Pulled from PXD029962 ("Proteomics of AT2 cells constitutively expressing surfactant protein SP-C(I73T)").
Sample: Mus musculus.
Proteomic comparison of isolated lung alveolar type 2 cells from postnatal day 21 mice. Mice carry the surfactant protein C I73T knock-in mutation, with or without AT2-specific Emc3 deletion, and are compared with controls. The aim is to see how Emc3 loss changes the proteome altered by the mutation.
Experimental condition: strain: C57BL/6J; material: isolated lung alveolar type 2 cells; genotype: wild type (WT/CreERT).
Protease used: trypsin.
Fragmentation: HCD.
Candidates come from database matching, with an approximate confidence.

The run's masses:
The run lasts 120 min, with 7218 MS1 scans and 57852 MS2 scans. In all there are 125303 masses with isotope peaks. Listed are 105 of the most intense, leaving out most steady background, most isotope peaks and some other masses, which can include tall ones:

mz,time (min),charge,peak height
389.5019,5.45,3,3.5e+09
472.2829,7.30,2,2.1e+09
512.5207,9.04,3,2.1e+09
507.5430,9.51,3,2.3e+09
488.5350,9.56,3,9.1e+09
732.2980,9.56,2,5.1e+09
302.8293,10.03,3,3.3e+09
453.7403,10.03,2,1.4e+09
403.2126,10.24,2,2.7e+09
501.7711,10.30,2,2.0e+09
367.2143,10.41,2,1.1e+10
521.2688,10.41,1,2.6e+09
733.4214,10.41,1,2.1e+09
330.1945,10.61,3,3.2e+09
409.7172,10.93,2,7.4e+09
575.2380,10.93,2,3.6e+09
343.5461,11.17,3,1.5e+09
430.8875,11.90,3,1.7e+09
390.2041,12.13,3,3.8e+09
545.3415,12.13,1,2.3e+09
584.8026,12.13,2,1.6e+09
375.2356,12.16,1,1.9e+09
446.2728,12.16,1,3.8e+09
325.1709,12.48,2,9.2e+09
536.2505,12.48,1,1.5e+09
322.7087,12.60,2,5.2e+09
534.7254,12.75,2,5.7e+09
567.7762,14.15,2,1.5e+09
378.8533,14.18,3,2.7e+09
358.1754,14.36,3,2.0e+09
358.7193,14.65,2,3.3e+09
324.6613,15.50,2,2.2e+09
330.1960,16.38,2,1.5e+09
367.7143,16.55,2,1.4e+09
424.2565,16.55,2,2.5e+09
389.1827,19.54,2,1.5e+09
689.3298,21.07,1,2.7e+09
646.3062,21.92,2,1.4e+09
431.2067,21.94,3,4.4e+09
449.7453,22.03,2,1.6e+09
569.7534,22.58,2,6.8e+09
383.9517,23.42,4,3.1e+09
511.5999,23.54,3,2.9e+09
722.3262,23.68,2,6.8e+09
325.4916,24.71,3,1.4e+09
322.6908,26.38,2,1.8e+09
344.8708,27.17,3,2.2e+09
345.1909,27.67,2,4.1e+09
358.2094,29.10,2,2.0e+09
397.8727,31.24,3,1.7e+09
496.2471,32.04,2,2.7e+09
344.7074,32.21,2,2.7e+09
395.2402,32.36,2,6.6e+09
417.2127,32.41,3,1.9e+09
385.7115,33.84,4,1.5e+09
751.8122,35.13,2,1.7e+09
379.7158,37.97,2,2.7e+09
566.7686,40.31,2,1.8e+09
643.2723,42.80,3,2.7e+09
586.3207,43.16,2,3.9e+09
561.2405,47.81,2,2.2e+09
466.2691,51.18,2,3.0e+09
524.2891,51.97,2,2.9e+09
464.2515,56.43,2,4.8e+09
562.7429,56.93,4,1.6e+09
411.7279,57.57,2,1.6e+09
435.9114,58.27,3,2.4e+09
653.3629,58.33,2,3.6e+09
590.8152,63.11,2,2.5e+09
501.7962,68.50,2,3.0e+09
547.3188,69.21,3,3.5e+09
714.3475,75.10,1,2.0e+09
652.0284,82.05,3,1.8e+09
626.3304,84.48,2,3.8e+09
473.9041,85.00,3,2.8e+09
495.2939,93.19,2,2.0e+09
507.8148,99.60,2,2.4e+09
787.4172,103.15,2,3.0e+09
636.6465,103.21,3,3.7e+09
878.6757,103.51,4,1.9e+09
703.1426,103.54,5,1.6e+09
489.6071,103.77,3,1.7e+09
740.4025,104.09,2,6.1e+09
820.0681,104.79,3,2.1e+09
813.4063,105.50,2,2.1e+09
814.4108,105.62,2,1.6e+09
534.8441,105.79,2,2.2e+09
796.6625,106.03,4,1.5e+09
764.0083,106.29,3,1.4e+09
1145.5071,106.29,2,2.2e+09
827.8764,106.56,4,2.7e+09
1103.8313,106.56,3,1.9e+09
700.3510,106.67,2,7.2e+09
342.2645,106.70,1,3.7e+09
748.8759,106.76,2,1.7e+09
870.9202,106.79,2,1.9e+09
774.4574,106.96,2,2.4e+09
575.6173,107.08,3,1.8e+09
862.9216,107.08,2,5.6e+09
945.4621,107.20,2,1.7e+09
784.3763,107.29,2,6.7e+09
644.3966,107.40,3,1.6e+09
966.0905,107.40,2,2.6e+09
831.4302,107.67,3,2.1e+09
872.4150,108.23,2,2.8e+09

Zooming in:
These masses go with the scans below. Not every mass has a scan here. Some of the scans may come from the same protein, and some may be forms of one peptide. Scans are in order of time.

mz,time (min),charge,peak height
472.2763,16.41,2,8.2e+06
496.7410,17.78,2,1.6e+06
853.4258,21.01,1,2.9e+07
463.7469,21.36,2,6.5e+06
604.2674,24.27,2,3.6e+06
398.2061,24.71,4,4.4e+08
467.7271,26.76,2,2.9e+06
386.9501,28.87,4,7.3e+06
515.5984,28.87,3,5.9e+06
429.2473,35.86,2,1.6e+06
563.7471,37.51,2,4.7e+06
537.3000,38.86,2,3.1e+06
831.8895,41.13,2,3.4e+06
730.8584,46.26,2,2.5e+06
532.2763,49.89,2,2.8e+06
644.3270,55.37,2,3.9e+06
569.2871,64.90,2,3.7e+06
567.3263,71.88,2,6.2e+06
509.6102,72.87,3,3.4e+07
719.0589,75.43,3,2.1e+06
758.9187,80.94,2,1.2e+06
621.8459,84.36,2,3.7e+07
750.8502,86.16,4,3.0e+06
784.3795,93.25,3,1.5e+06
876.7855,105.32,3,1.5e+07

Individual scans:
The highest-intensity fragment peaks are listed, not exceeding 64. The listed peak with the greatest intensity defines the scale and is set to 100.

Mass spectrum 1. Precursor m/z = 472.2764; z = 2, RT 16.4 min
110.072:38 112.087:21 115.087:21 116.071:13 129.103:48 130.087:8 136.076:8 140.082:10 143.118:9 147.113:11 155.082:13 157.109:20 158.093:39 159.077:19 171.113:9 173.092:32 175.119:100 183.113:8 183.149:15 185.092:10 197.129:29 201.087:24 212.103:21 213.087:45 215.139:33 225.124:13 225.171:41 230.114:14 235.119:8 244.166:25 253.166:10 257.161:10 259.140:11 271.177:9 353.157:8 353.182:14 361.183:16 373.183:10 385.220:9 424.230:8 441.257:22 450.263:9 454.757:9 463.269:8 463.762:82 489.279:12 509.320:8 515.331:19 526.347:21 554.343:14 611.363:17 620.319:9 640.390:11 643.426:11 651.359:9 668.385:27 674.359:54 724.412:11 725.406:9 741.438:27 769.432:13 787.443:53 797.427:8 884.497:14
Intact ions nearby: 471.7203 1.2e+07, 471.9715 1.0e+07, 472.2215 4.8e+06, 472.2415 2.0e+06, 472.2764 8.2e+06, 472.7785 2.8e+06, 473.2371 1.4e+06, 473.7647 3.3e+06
Annotation: 175.119 (y_1), 674.359 (y_8), 787.443 (y_9), 441.257 (b_5), 554.343 (b_6), 611.363 (b_7), 668.385 (b_8), 769.432 (b_9), 385.220 (b_9++), 157.109 (y_1-H2O), 158.093 (y_1-NH3), 259.140 (y_2-NH3), 373.183 (y_4-NH3), 253.166 (b_2-NH3), 424.230 (b_5-NH3), 651.359 (b_8-NH3), 526.347 (a_6), 640.390 (a_8), 741.438 (a_9), 463.269 (p-H2O++), 463.762 (p-NH3++), 112.087 (Imm-R-NH3)
Potential peptides:
* RLGGGLGGTR 99%
Source protein: U1 small nuclear ribonucleoprotein 70 kDa (Snrnp70, Q62376)

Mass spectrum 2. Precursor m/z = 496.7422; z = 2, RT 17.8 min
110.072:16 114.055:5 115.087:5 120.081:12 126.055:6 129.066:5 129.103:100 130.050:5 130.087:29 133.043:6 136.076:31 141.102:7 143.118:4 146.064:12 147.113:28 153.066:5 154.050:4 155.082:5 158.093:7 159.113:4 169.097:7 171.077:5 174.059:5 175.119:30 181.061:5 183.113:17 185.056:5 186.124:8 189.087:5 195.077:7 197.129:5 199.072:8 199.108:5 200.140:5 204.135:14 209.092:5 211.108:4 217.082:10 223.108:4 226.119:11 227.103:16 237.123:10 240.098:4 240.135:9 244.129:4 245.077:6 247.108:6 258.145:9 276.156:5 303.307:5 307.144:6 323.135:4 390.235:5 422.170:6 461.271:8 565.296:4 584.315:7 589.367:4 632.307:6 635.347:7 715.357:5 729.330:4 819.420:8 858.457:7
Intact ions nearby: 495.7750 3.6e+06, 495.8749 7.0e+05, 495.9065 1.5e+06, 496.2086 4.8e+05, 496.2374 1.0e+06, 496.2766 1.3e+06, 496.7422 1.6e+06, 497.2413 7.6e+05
Annotation: 147.113 (y_1), 204.135 (y_2), 390.235 (y_4), 461.271 (y_5), 589.367 (y_6), 819.420 (y_8), 174.059 (b_1), 129.103 (y_1-H2O), 130.087 (y_1-NH3), 186.124 (y_2-H2O), 146.064 (a_1)
Potential peptides:
* (+42.01)-MDDKASVGK 99%
Source protein: Rab GTPase-activating protein 1 (Rabgap1, A2AWA9)

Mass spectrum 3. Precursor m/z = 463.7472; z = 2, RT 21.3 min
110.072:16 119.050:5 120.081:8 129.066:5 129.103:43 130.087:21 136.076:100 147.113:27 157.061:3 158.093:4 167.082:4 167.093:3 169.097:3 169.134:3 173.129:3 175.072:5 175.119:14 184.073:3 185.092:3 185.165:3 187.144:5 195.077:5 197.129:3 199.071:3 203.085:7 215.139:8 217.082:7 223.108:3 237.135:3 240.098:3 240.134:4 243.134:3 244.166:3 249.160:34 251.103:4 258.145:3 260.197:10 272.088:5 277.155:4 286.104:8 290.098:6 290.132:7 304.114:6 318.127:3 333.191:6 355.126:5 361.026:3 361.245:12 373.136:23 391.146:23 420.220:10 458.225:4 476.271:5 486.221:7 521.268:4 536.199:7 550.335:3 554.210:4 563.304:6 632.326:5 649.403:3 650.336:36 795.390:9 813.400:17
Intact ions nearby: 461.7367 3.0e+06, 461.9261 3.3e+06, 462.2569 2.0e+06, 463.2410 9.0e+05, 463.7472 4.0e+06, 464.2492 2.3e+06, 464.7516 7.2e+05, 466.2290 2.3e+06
Annotation: 147.113 (y_1), 260.197 (y_2), 361.245 (y_3), 476.271 (y_4), 563.304 (y_5), 650.336 (y_6), 813.400 (y_7), 277.155 (b_2), 129.103 (y_1-H2O), 130.087 (y_1-NH3), 632.326 (y_6-H2O), 795.390 (y_7-H2O), 249.160 (a_2), 157.061 (int. SS-H2O), 175.072 (int. SS), 187.144 (int. TI-CO), 197.129 (int. TI-H2O), 199.071 (int. DT-H2O), 215.139 (int. TI), 217.082 (int. DT), 223.108 (int. YS-CO), 251.103 (int. YS), 272.088 (int. SSD-H2O), 286.104 (int. SDT-H2O), 290.098 (int. SSD), 304.114 (int. SDT), 391.146 (int. SSDT), 136.076 (Imm-Y)
Potential peptides:
* IYSSDTIK 99%
Source protein: Unconventional myosin-VI (Myo6, Q64331)

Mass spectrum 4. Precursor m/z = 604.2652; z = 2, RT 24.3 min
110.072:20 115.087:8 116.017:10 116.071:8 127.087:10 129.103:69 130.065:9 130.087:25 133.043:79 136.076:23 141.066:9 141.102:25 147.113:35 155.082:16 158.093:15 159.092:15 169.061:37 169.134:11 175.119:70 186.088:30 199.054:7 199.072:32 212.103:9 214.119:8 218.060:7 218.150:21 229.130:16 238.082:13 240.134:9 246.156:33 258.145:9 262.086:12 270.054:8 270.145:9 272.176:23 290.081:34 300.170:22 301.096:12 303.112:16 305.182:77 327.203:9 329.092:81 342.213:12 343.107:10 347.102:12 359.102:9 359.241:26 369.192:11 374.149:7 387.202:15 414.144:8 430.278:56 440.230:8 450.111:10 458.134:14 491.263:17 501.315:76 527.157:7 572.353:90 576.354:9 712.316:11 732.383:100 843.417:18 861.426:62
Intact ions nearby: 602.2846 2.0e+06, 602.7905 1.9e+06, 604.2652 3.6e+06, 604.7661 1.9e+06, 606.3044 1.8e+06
Annotation: 175.119 (y_1), 246.156 (y_2), 359.241 (y_3), 430.278 (y_4), 501.315 (y_5), 572.353 (y_6), 732.383 (y_7), 861.426 (y_8), 347.102 (b_3), 158.093 (y_1-NH3), 229.130 (y_2-NH3), 342.213 (y_3-NH3), 843.417 (y_8-H2O), 169.061 (b_2-H2O), 329.092 (b_3-H2O), 458.134 (b_4-H2O), 214.119 (int. AAA), 218.060 (int. GC(+57.02)), 262.086 (int. C(+57.02)E-CO), 290.081 (int. C(+57.02)E), 303.112 (int. C(+57.02)AA), 327.203 (int. AAAL), 374.149 (int. C(+57.02)AAA), 450.111 (int. C(+57.02)EC(+57.02)), 133.043 (Imm-C(cam))
Potential peptides:
* EGC(+57.02)EC(+57.02)AAALAR 99%
Source protein: Dynein axonemal assembly factor 5 (Dnaaf5, B9EJR8)

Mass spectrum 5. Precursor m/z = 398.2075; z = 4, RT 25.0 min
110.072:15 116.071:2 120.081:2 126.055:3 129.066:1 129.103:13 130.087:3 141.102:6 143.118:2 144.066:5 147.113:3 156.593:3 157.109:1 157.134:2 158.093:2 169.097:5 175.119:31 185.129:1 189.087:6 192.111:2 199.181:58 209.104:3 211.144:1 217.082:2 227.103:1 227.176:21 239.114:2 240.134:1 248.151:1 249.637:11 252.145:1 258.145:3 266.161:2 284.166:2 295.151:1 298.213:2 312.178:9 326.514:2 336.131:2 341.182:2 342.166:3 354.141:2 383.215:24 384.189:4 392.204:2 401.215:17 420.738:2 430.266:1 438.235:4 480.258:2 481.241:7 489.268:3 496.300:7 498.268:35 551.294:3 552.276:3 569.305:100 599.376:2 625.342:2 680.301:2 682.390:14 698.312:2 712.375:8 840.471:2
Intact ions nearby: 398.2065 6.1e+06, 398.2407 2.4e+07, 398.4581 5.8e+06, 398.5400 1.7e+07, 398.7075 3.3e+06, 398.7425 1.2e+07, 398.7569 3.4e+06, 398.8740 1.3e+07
Annotation: 175.119 (y_1), 312.178 (y_2), 156.593 (y_2++), 625.342 (y_11++), 157.109 (y_1-H2O), 158.093 (y_1-NH3), 295.151 (y_2-NH3), 110.072 (Imm-H)
Potential peptides:
* QPDLSNIAVQPDHR 60%
Source protein: Alpha-1,3-mannosyl-glycoprotein 2-beta-N-acetylglucosaminyltransferase (Mgat1, P27808), if the peptide is right

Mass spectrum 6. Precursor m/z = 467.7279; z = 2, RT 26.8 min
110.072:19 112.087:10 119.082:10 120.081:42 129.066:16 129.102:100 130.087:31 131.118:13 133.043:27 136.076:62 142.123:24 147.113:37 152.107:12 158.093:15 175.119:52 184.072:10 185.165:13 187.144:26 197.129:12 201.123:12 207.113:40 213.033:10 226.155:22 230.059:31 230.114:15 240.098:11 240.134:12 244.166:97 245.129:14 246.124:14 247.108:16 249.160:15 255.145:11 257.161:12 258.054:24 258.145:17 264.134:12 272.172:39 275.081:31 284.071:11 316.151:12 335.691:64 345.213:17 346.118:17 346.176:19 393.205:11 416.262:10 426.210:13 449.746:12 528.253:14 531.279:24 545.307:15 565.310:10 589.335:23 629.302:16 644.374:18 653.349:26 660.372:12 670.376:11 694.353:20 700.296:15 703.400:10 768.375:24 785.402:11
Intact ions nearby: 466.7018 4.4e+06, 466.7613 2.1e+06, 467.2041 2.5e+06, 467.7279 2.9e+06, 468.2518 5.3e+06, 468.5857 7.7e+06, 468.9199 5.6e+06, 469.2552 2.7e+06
Annotation: 147.113 (y_1), 244.166 (y_2), 345.213 (y_3), 589.335 (y_5), 660.372 (y_6), 275.081 (b_2), 346.118 (b_3), 129.102 (y_1-H2O), 130.087 (y_1-NH3), 226.155 (y_2-H2O), 258.054 (b_2-NH3), 133.043 (a_1), 346.176 (int. PFT), 120.081 (Imm-F)
Potential peptides:
* C(+57.02)NAPFTPK 99%
Source protein: Adenylate kinase 8 (Ak8, Q32M07)

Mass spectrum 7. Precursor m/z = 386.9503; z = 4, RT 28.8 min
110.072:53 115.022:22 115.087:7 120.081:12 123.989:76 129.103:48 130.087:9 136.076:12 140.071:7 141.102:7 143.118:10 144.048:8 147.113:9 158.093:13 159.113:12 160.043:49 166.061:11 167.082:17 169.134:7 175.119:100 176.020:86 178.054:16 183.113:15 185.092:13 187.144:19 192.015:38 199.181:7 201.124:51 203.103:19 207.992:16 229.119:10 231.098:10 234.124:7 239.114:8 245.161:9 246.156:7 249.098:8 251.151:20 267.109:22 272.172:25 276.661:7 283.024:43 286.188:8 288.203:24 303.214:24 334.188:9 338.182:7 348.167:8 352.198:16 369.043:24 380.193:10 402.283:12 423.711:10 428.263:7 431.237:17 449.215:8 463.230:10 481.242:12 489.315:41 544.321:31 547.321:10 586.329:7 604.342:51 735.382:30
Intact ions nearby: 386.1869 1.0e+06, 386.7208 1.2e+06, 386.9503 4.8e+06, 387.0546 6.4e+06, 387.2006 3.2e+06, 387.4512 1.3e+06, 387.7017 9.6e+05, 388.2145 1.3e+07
Annotation: 175.119 (y_1), 303.214 (y_2), 402.283 (y_3), 489.315 (y_4), 245.161 (y_4++), 604.342 (y_5), 735.382 (y_6), 352.198 (b_3), 481.242 (b_4), 158.093 (y_1-NH3), 286.188 (y_2-NH3), 586.329 (y_5-H2O), 423.711 (y_7-H2O++), 334.188 (b_3-H2O), 463.230 (b_4-H2O), 187.144 (a_2), 380.193 (int. IHE), 110.072 (Imm-H)
Potential peptides:
* TIHEVTEMDSVKR 99%
Source protein: Epiplakin (Eppk1, Q8R0W0)

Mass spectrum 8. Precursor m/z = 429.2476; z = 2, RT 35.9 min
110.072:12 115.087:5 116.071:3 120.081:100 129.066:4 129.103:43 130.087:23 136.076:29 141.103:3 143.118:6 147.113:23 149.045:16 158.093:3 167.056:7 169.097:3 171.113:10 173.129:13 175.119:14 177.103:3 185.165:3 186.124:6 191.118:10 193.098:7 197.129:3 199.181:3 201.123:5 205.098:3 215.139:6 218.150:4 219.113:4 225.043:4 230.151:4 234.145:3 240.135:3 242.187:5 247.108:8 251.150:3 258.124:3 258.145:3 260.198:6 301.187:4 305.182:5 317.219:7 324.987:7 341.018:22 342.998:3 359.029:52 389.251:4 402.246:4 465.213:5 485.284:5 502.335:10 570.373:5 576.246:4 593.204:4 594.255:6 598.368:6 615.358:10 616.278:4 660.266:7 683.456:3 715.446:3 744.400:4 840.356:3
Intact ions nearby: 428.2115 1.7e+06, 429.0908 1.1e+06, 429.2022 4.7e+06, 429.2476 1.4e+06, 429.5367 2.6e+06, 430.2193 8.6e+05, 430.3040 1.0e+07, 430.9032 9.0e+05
Annotation: 175.119 (y_1), 402.246 (y_3), 615.358 (y_5), 744.400 (y_6), 158.093 (y_1-NH3), 215.139 (a_2)
Potential peptides:
* LENVLNR 50%
* LEAAAQVR 40%
Different peptides fit this precursor.
Source protein: Exocyst complex component 2 (Exoc2, Q9D4H1), if the peptide is right

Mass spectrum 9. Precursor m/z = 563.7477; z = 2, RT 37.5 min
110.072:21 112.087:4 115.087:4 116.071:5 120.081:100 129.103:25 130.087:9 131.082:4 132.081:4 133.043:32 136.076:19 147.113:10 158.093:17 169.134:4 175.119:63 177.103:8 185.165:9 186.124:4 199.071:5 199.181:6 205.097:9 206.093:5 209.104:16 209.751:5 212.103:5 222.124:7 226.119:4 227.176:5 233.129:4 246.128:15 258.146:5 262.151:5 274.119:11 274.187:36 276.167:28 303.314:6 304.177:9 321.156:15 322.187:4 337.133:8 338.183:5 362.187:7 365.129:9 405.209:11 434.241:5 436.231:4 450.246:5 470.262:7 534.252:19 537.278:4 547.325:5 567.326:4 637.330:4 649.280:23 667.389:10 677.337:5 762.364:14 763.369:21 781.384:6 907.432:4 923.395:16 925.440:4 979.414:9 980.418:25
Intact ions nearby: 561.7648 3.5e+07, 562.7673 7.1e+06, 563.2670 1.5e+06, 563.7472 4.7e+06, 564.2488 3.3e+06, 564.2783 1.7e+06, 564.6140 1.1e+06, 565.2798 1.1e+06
Annotation: 175.119 (y_1), 276.167 (y_2), 405.209 (y_3), 534.252 (y_4), 649.280 (y_5), 762.364 (y_6), 979.414 (y_8), 205.097 (b_2), 365.129 (b_3), 158.093 (y_1-NH3), 177.103 (a_2), 337.133 (a_3), 112.087 (Imm-R-NH3), 120.081 (Imm-F), 133.043 (Imm-C(cam))
Potential peptides:
* FGC(+57.02)LDEETR 99%
Source protein: Epiplakin (Eppk1, Q8R0W0)

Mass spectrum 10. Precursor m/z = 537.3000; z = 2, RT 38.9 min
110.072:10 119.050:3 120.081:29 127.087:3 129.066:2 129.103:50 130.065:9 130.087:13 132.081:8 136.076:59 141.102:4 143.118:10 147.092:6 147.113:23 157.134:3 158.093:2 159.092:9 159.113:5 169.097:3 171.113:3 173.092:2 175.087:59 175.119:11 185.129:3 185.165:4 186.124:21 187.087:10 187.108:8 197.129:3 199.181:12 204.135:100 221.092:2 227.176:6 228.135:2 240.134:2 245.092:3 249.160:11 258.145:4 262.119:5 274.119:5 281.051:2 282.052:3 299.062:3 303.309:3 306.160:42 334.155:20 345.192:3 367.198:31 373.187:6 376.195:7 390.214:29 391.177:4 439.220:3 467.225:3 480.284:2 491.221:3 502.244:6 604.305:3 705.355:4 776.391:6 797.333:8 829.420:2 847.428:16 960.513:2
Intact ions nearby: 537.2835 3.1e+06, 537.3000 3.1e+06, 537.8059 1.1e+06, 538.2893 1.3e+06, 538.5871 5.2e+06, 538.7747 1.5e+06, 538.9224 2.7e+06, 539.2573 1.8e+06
Annotation: 175.119 (y_1), 376.195 (y_3), 491.221 (y_4), 604.305 (y_5), 705.355 (y_6), 776.391 (y_7), 847.428 (y_8), 960.513 (y_9), 227.176 (b_2), 158.093 (y_1-NH3), 829.420 (y_8-H2O), 199.181 (a_2)
Potential peptides:
* ILAATIDNSR 90%
Source protein: Keratin, type I cytoskeletal 15 (Krt15, Q61414) (or a close relative), a common contaminant

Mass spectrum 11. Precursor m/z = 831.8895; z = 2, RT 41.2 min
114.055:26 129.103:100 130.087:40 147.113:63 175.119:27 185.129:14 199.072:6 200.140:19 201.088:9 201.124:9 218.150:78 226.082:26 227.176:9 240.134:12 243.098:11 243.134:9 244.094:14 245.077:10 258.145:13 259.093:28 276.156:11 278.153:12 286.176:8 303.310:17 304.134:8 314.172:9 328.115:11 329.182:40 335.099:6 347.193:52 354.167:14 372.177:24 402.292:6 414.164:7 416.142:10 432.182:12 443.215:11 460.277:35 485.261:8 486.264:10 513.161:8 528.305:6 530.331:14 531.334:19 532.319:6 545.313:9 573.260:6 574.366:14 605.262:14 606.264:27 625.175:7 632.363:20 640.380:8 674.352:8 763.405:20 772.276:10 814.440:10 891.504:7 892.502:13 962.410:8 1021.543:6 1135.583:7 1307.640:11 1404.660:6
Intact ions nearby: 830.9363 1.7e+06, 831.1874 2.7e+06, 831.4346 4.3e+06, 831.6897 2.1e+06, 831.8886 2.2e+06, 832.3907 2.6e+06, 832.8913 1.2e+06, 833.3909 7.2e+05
Annotation: 147.113 (y_1), 218.150 (y_2), 347.193 (y_3), 460.277 (y_4), 632.363 (y_6), 763.405 (y_7), 891.504 (y_8), 114.055 (b_1), 243.098 (b_2), 414.164 (b_4), 772.276 (b_7), 129.103 (y_1-H2O), 130.087 (y_1-NH3), 200.140 (y_2-H2O), 201.124 (y_2-NH3), 329.182 (y_3-H2O), 286.176 (int. TAL), 304.134 (int. MTA), 314.172 (int. ALE), 416.142 (int. ENGD)
Potential peptides:
* (+42.01)-AENGDNEKMTALEAK 99%
Source protein: Lupus La protein homolog (Ssb, P32067)

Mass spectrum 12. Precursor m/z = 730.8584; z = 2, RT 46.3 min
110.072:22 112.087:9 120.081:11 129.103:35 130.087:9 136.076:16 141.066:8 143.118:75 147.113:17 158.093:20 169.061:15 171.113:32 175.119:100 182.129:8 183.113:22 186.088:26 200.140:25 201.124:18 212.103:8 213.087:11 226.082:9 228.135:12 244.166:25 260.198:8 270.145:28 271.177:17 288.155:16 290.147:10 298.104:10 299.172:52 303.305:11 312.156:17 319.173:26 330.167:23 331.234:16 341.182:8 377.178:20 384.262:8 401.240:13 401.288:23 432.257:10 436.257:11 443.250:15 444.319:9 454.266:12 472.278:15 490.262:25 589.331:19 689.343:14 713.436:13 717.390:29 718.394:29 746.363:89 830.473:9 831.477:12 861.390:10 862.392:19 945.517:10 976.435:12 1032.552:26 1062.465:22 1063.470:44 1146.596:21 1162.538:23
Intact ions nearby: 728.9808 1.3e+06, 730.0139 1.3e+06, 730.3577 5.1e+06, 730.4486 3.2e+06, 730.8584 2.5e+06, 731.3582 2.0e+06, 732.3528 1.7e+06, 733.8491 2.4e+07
Annotation: 175.119 (y_1), 290.147 (y_2), 377.178 (y_3), 490.262 (y_4), 589.331 (y_5), 717.390 (y_6), 830.473 (y_7), 186.088 (b_2), 169.061 (b_2-NH3), 298.104 (b_3-NH3), 158.093 (a_2), 112.087 (Imm-R-NH3)
Potential peptides:
* ANENSN(+0.98)IQVLSDR 75%
* ANEN(+0.98)SNIQVLSDR 25%
The peaks do not settle the modification site.
Source protein: Pre-mRNA 3'-end-processing factor FIP1 (Fip1l1, Q9D824)

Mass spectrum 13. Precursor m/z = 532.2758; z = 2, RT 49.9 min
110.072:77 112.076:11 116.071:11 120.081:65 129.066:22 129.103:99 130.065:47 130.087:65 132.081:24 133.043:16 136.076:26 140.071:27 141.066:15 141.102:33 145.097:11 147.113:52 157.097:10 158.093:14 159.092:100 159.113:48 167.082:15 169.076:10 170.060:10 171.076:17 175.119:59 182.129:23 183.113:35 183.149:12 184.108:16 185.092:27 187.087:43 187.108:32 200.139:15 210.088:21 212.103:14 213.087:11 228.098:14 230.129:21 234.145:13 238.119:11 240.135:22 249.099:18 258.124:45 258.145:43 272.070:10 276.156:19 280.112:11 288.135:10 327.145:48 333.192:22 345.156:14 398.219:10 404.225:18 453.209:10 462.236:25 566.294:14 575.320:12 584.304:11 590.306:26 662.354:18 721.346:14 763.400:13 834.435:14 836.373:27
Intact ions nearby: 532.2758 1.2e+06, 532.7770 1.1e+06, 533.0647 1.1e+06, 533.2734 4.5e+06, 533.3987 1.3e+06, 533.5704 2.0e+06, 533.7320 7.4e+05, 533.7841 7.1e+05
Annotation: 147.113 (y_1), 276.156 (y_2), 462.236 (y_3), 575.320 (y_4), 662.354 (y_5), 763.400 (y_6), 834.435 (y_7), 129.103 (y_1-H2O), 130.087 (y_1-NH3), 258.145 (y_2-H2O), 212.103 (b_2-H2O), 213.087 (b_2-NH3), 584.304 (b_6-H2O), 159.092 (Imm-W)
Potential peptides:
* QTATSLWEK 99%
Source protein: Dynein axonemal assembly factor 5 (Dnaaf5, B9EJR8)

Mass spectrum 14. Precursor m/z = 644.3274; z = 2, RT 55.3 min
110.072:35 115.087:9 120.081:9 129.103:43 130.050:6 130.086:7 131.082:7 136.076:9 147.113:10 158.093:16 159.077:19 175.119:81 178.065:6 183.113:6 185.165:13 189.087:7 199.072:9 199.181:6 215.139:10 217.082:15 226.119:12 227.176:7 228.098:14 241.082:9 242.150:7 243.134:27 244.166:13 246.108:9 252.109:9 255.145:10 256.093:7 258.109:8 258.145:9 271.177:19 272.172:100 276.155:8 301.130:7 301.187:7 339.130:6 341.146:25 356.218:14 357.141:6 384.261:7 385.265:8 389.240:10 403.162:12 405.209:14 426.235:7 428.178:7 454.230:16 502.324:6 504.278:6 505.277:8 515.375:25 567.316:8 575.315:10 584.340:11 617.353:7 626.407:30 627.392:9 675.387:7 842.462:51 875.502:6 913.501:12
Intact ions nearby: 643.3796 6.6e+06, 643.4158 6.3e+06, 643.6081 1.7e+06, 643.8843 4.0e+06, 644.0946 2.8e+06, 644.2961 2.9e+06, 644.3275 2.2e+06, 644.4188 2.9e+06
Annotation: 147.113 (y_1), 276.155 (y_2), 389.240 (y_3), 502.324 (y_4), 617.353 (y_5), 842.462 (y_7), 913.501 (y_8), 159.077 (b_2), 246.108 (b_3), 129.103 (y_1-H2O), 130.086 (y_1-NH3), 258.145 (y_2-H2O), 228.098 (b_3-H2O), 357.141 (b_4-H2O), 428.178 (b_5-H2O), 131.082 (a_2)
Potential peptides:
* TGSEAPQDLLEK 99%
Source protein: Thimet oligopeptidase (Thop1, Q8C1A5)

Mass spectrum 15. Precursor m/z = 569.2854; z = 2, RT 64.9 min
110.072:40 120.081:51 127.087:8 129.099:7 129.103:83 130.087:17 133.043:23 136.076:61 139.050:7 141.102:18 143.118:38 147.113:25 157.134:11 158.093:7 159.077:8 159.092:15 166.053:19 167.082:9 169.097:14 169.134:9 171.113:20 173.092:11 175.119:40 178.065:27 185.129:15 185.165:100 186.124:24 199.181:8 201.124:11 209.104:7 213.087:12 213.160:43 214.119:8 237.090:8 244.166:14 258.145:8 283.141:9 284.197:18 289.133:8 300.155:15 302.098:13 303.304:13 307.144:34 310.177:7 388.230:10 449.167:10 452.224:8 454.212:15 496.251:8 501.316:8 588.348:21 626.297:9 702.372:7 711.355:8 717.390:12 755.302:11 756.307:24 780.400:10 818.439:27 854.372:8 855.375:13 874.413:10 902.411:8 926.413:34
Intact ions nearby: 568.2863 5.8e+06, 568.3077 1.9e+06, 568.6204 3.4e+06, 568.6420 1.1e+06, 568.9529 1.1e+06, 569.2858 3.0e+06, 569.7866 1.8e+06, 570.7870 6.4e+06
Annotation: 147.113 (y_1), 307.144 (y_2), 454.212 (y_3), 755.302 (y_6), 854.372 (y_7), 213.160 (b_2), 284.197 (b_3), 129.103 (y_1-H2O), 130.087 (y_1-NH3), 289.133 (y_2-H2O), 185.165 (a_2), 302.098 (int. ADD), 449.167 (int. ADDF), 120.081 (Imm-F), 133.043 (Imm-C(cam))
Potential peptides:
* VIAVADDFC(+57.02)K 99%
Source protein: Echinoderm microtubule-associated protein-like 4 (Eml4, Q3UMY5)

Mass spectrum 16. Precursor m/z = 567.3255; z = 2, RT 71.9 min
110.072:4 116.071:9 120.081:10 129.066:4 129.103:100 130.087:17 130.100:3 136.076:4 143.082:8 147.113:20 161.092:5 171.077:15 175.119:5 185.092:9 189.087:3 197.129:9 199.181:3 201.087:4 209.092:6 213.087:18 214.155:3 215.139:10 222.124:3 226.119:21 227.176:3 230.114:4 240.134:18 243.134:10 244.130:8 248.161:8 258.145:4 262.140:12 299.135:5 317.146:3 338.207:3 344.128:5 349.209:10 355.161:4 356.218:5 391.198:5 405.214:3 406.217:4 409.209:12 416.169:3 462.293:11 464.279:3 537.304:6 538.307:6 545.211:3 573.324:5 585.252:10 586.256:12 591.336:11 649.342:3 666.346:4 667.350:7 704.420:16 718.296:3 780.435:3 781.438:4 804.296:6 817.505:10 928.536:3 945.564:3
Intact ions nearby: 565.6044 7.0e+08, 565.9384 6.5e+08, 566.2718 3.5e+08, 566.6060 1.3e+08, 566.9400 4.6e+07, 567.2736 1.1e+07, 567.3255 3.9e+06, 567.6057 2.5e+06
Annotation: 147.113 (y_1), 248.161 (y_2), 349.209 (y_3), 462.293 (y_4), 591.336 (y_5), 704.420 (y_6), 817.505 (y_7), 945.564 (y_8), 189.087 (b_2), 317.146 (b_3), 129.103 (y_1-H2O), 130.087 (y_1-NH3), 573.324 (y_5-H2O), 928.536 (y_8-NH3), 464.279 (y_8-H2O++), 171.077 (b_2-H2O), 299.135 (b_3-H2O), 161.092 (a_2), 338.207 (int. LLE-H2O), 356.218 (int. LLE)
Potential peptides:
* STQLLELTTK 99%
Source protein: Phospholipid-transporting ATPase IH (Atp11a, P98197)

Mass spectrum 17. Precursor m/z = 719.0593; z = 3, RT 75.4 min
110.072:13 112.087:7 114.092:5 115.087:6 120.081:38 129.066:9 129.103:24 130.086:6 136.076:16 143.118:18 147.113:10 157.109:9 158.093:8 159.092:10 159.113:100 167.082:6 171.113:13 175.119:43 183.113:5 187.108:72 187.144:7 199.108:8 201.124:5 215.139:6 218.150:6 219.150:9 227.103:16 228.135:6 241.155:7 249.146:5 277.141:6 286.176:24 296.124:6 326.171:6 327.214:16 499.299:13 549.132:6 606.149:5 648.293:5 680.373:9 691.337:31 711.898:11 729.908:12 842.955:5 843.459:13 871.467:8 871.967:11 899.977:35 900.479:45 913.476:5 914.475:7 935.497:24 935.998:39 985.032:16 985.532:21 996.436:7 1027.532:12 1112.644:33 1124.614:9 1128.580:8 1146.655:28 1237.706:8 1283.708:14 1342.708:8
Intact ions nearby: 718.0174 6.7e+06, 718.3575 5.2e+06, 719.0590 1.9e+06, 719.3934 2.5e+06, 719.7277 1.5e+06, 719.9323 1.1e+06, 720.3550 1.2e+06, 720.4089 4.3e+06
Annotation: 175.119 (y_1), 499.299 (y_4), 680.373 (y_11++), 729.908 (y_12++), 842.955 (y_14++), 871.467 (y_15++), 899.977 (y_16++), 935.497 (y_17++), 985.032 (y_18++), 187.108 (b_2), 286.176 (b_3), 157.109 (y_1-H2O), 158.093 (y_1-NH3), 1027.532 (y_8-NH3), 1128.580 (y_9-NH3), 1342.708 (y_11-NH3), 159.113 (a_2), 129.066 (int. AG), 143.118 (int. VA-CO), 171.113 (int. VA), 183.113 (int. VT-H2O), 187.144 (int. TL-CO), 199.108 (int. TP), 201.124 (int. VT), 215.139 (int. TL), 227.103 (int. PE), 228.135 (int. VQ), 326.171 (int. PEV), 112.087 (Imm-R-NH3), 136.076 (Imm-Y), 871.967 (y_15++ 13C), 900.479 (y_16++ 13C), 935.998 (y_17++ 13C), 985.532 (y_18++ 13C)
Potential peptides:
* SVVAGGPEVTLTPERYPVQR 90%
Source protein: D-2-hydroxyglutarate dehydrogenase, mitochondrial (D2hgdh, Q8CIM3)

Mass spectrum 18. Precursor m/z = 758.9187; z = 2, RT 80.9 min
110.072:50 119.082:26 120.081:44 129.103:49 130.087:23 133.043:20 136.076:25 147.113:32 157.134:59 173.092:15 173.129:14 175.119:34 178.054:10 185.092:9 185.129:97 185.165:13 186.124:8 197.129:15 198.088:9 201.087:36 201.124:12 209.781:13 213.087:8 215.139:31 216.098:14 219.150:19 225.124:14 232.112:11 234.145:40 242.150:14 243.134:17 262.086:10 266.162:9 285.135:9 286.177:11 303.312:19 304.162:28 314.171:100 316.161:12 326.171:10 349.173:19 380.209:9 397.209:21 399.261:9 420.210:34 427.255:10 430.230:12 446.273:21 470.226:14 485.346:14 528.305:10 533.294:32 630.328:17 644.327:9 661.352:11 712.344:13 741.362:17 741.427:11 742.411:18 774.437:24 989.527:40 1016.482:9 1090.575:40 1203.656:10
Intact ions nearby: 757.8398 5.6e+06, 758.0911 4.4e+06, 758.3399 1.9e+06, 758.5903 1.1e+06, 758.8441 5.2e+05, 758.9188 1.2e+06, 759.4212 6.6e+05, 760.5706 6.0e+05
Annotation: 147.113 (y_1), 234.145 (y_2), 349.173 (y_3), 420.210 (y_4), 533.294 (y_5), 661.352 (y_6), 774.437 (y_7), 989.527 (y_9), 1090.575 (y_10), 1203.656 (y_11), 185.129 (b_2), 314.171 (b_3), 427.255 (b_4), 528.305 (b_5), 129.103 (y_1-H2O), 130.087 (y_1-NH3), 644.327 (y_6-NH3), 157.134 (a_2), 286.177 (a_3), 399.261 (a_4), 173.092 (int. AE-CO), 197.129 (int. LT-H2O), 198.088 (int. SQ-H2O), 201.087 (int. AE), 215.139 (int. LT), 216.098 (int. SQ), 225.124 (int. EL-H2O), 242.150 (int. QL), 243.134 (int. EL), 430.230 (int. LTSQ)
Potential peptides:
* IAELTSQLQLADSK 99%
Source protein: Protein phosphatase 1 regulatory subunit 21 (Ppp1r21, Q3TDD9)

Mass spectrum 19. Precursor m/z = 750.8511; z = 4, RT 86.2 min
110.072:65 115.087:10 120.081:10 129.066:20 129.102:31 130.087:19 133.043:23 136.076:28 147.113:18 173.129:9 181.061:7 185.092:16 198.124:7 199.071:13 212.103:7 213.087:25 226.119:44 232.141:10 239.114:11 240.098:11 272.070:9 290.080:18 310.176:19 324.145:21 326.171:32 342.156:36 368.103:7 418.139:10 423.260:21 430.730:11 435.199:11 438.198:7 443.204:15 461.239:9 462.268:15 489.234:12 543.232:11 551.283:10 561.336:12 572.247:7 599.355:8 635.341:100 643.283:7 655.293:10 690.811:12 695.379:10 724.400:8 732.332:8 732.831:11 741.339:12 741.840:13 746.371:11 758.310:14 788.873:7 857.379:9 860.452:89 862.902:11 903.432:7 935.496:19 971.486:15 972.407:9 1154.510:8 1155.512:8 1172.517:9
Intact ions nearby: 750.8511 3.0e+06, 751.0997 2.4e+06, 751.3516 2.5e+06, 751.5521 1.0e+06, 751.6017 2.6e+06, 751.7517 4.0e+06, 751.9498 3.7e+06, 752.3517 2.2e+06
Annotation: 147.113 (y_1), 310.176 (y_2), 423.260 (y_3), 635.341 (y_5), 860.452 (y_7), 430.730 (y_7++), 342.156 (b_3), 443.204 (b_4), 572.247 (b_5), 643.283 (b_6), 758.310 (b_7), 857.379 (b_8), 972.407 (b_9), 1172.517 (b_11), 655.293 (b_12++), 690.811 (b_13++), 741.339 (b_14++), 129.102 (y_1-H2O), 130.087 (y_1-NH3), 746.371 (y_6-NH3), 324.145 (b_3-H2O), 1154.510 (b_11-H2O), 732.332 (b_14-H2O++), 788.873 (b_15-H2O++), 185.092 (int. PD-CO), 198.124 (int. QP-CO), 213.087 (int. PD), 226.119 (int. QP), 239.114 (int. HT), 272.070 (int. EC(+57.02)-H2O), 290.080 (int. EC(+57.02)), 326.171 (int. PDL), 418.139 (int. C(+57.02)EQ), 438.198 (int. PQPD), 489.234 (int. PDLY), 551.283 (int. PQPDL), 110.072 (Imm-H), 120.081 (Imm-F), 133.043 (Imm-C(cam)), 136.076 (Imm-Y), 732.831 (b_14-H2O++ 13C), 741.840 (b_14++ 13C), 1155.512 (b_11-H2O 13C)
Potential peptides:
* GFHTEADVDSLHATIEC(+57.02)EQPQPDLYK 99%
Source protein: Phospholipid-transporting ATPase IH (Atp11a, P98197)

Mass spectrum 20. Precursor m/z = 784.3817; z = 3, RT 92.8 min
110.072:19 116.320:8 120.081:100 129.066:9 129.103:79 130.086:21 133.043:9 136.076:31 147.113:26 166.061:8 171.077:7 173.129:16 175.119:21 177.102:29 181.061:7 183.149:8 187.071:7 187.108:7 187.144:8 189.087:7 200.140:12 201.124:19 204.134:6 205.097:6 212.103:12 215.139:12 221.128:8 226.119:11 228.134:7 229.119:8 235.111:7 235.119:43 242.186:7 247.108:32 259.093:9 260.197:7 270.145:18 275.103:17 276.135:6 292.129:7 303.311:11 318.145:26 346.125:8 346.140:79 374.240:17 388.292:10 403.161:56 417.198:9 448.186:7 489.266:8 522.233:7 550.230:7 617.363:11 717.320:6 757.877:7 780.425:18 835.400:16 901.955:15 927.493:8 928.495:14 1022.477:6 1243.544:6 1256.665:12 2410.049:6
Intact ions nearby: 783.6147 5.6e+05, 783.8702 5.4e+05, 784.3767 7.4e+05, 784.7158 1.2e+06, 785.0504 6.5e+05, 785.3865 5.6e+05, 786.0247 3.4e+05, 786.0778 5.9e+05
Annotation: 147.113 (y_1), 260.197 (y_2), 374.240 (y_3), 489.266 (y_4), 617.363 (y_5), 780.425 (y_6), 927.493 (y_7), 1256.665 (y_10), 757.877 (y_12++), 275.103 (b_2), 346.140 (b_3), 403.161 (b_4), 550.230 (b_5), 129.103 (y_1-H2O), 130.086 (y_1-NH3), 242.186 (y_2-H2O), 247.108 (a_2), 318.145 (a_3), 522.233 (a_5), 129.066 (int. AG), 171.077 (int. ST-H2O), 173.129 (int. TV-CO), 177.102 (int. GF-CO), 189.087 (int. ST), 200.140 (int. NI-CO), 201.124 (int. TV), 205.097 (int. GF), 228.134 (int. NI), 229.119 (int. VE), 259.093 (int. EE), 276.135 (int. AGF), 292.129 (int. YAG), 346.125 (int. EES), 417.198 (int. STVE), 120.081 (Imm-F), 136.076 (Imm-Y)
Potential peptides:
* (-17.03)-QYAGFSTVEESNKFYKDNIK 99%
Source protein: Methylmalonyl-CoA mutase, mitochondrial (Mmut, P16332)

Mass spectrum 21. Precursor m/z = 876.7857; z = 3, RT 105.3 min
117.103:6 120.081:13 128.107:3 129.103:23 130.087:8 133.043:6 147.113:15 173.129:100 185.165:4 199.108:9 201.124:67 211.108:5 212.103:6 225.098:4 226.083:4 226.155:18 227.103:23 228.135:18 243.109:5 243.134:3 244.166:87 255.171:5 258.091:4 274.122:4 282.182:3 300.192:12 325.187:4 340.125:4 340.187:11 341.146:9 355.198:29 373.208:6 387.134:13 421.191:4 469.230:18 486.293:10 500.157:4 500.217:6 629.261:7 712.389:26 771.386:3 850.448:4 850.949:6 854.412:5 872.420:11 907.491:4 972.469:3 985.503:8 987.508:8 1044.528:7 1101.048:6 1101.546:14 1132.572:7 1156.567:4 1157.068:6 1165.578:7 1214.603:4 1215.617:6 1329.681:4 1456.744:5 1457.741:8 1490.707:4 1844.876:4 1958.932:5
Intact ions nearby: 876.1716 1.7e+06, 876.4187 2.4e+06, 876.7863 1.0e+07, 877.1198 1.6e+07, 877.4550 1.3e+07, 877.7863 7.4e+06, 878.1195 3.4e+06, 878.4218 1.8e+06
Annotation: 147.113 (y_1), 244.166 (y_2), 373.208 (y_3), 486.293 (y_4), 712.389 (y_6), 872.420 (y_7), 985.503 (y_8), 1132.572 (y_9), 1456.744 (y_12), 850.448 (y_14++), 1101.048 (y_18++), 1214.603 (y_20++), 201.124 (b_2), 300.192 (b_3), 129.103 (y_1-H2O), 130.087 (y_1-NH3), 226.155 (y_2-H2O), 355.198 (y_3-H2O), 854.412 (y_7-H2O), 1156.567 (y_19-NH3++), 282.182 (b_3-H2O), 173.129 (a_2), 199.108 (int. PE-CO), 212.103 (int. PN), 227.103 (int. PE), 228.135 (int. VQ), 243.109 (int. QN), 243.134 (int. EI), 258.091 (int. C(+57.02)P), 274.122 (int. C(+57.02)L), 325.187 (int. PNI), 340.187 (int. PEI), 387.134 (int. C(+57.02)PE), 421.191 (int. FLC(+57.02)), 469.230 (int. PEIE), 500.217 (int. LC(+57.02)PE), 120.081 (Imm-F), 133.043 (Imm-C(cam)), 850.949 (y_14++ 13C), 1101.546 (y_18++ 13C), 1157.068 (y_19-NH3++ 13C), 1457.741 (y_12 13C)
Potential peptides:
* SLVQNNC(+57.02)LSRPNIFLC(+57.02)PEIEPK 99%
Source protein: SWI/SNF complex subunit SMARCC2 (Smarcc2, Q6PDG5)

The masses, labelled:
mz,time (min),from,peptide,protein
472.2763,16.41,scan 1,RLGGGLGGTR,Snrnp70
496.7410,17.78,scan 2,(+42.01)-MDDKASVGK,Rabgap1
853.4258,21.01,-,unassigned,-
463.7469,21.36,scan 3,IYSSDTIK,Myo6
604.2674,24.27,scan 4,EGC(+57.02)EC(+57.02)AAALAR,Dnaaf5
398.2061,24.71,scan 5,QPDLSNIAVQPDHR (uncertain),"Mgat1, if the peptide is right"
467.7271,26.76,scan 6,C(+57.02)NAPFTPK,Ak8
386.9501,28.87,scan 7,TIHEVTEMDSVKR,Eppk1
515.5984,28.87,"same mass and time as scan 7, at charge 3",TIHEVTEMDSVKR,Eppk1
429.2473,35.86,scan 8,LENVLNR (uncertain),"Exoc2, if the peptide is right"
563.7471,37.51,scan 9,FGC(+57.02)LDEETR,Eppk1
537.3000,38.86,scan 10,ILAATIDNSR,"Krt15 (or a close relative), a contaminant"
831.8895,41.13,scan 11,(+42.01)-AENGDNEKMTALEAK,Ssb
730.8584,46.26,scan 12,ANENSN(+0.98)IQVLSDR (site uncertain),Fip1l1
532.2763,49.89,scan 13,QTATSLWEK,Dnaaf5
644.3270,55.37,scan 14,TGSEAPQDLLEK,Thop1
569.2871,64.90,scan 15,VIAVADDFC(+57.02)K,Eml4
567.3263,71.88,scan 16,STQLLELTTK,Atp11a
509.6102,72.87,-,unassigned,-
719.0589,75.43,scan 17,SVVAGGPEVTLTPERYPVQR,D2hgdh
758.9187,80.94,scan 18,IAELTSQLQLADSK,Ppp1r21
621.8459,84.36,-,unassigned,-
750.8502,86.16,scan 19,GFHTEADVDSLHATIEC(+57.02)EQPQPDLYK,Atp11a
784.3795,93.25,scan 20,(-17.03)-QYAGFSTVEESNKFYKDNIK,Mmut
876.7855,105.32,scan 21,SLVQNNC(+57.02)LSRPNIFLC(+57.02)PEIEPK,Smarcc2

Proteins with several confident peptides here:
- Scans 4 and 13: 2 peptides of Dynein axonemal assembly factor 5 (Dnaaf5, B9EJR8). These scans cover residues 183-193 and 301-309 of its 853 residues.
- Scans 7 and 9: 2 peptides of Epiplakin (Eppk1, Q8R0W0). These scans cover residues 428-436 and 2729-2741 of its 6548 residues.
- Scans 16 and 19: 2 peptides of Phospholipid-transporting ATPase IH (Atp11a, P98197). These scans cover residues 200-225 and 709-718 of its 1187 residues.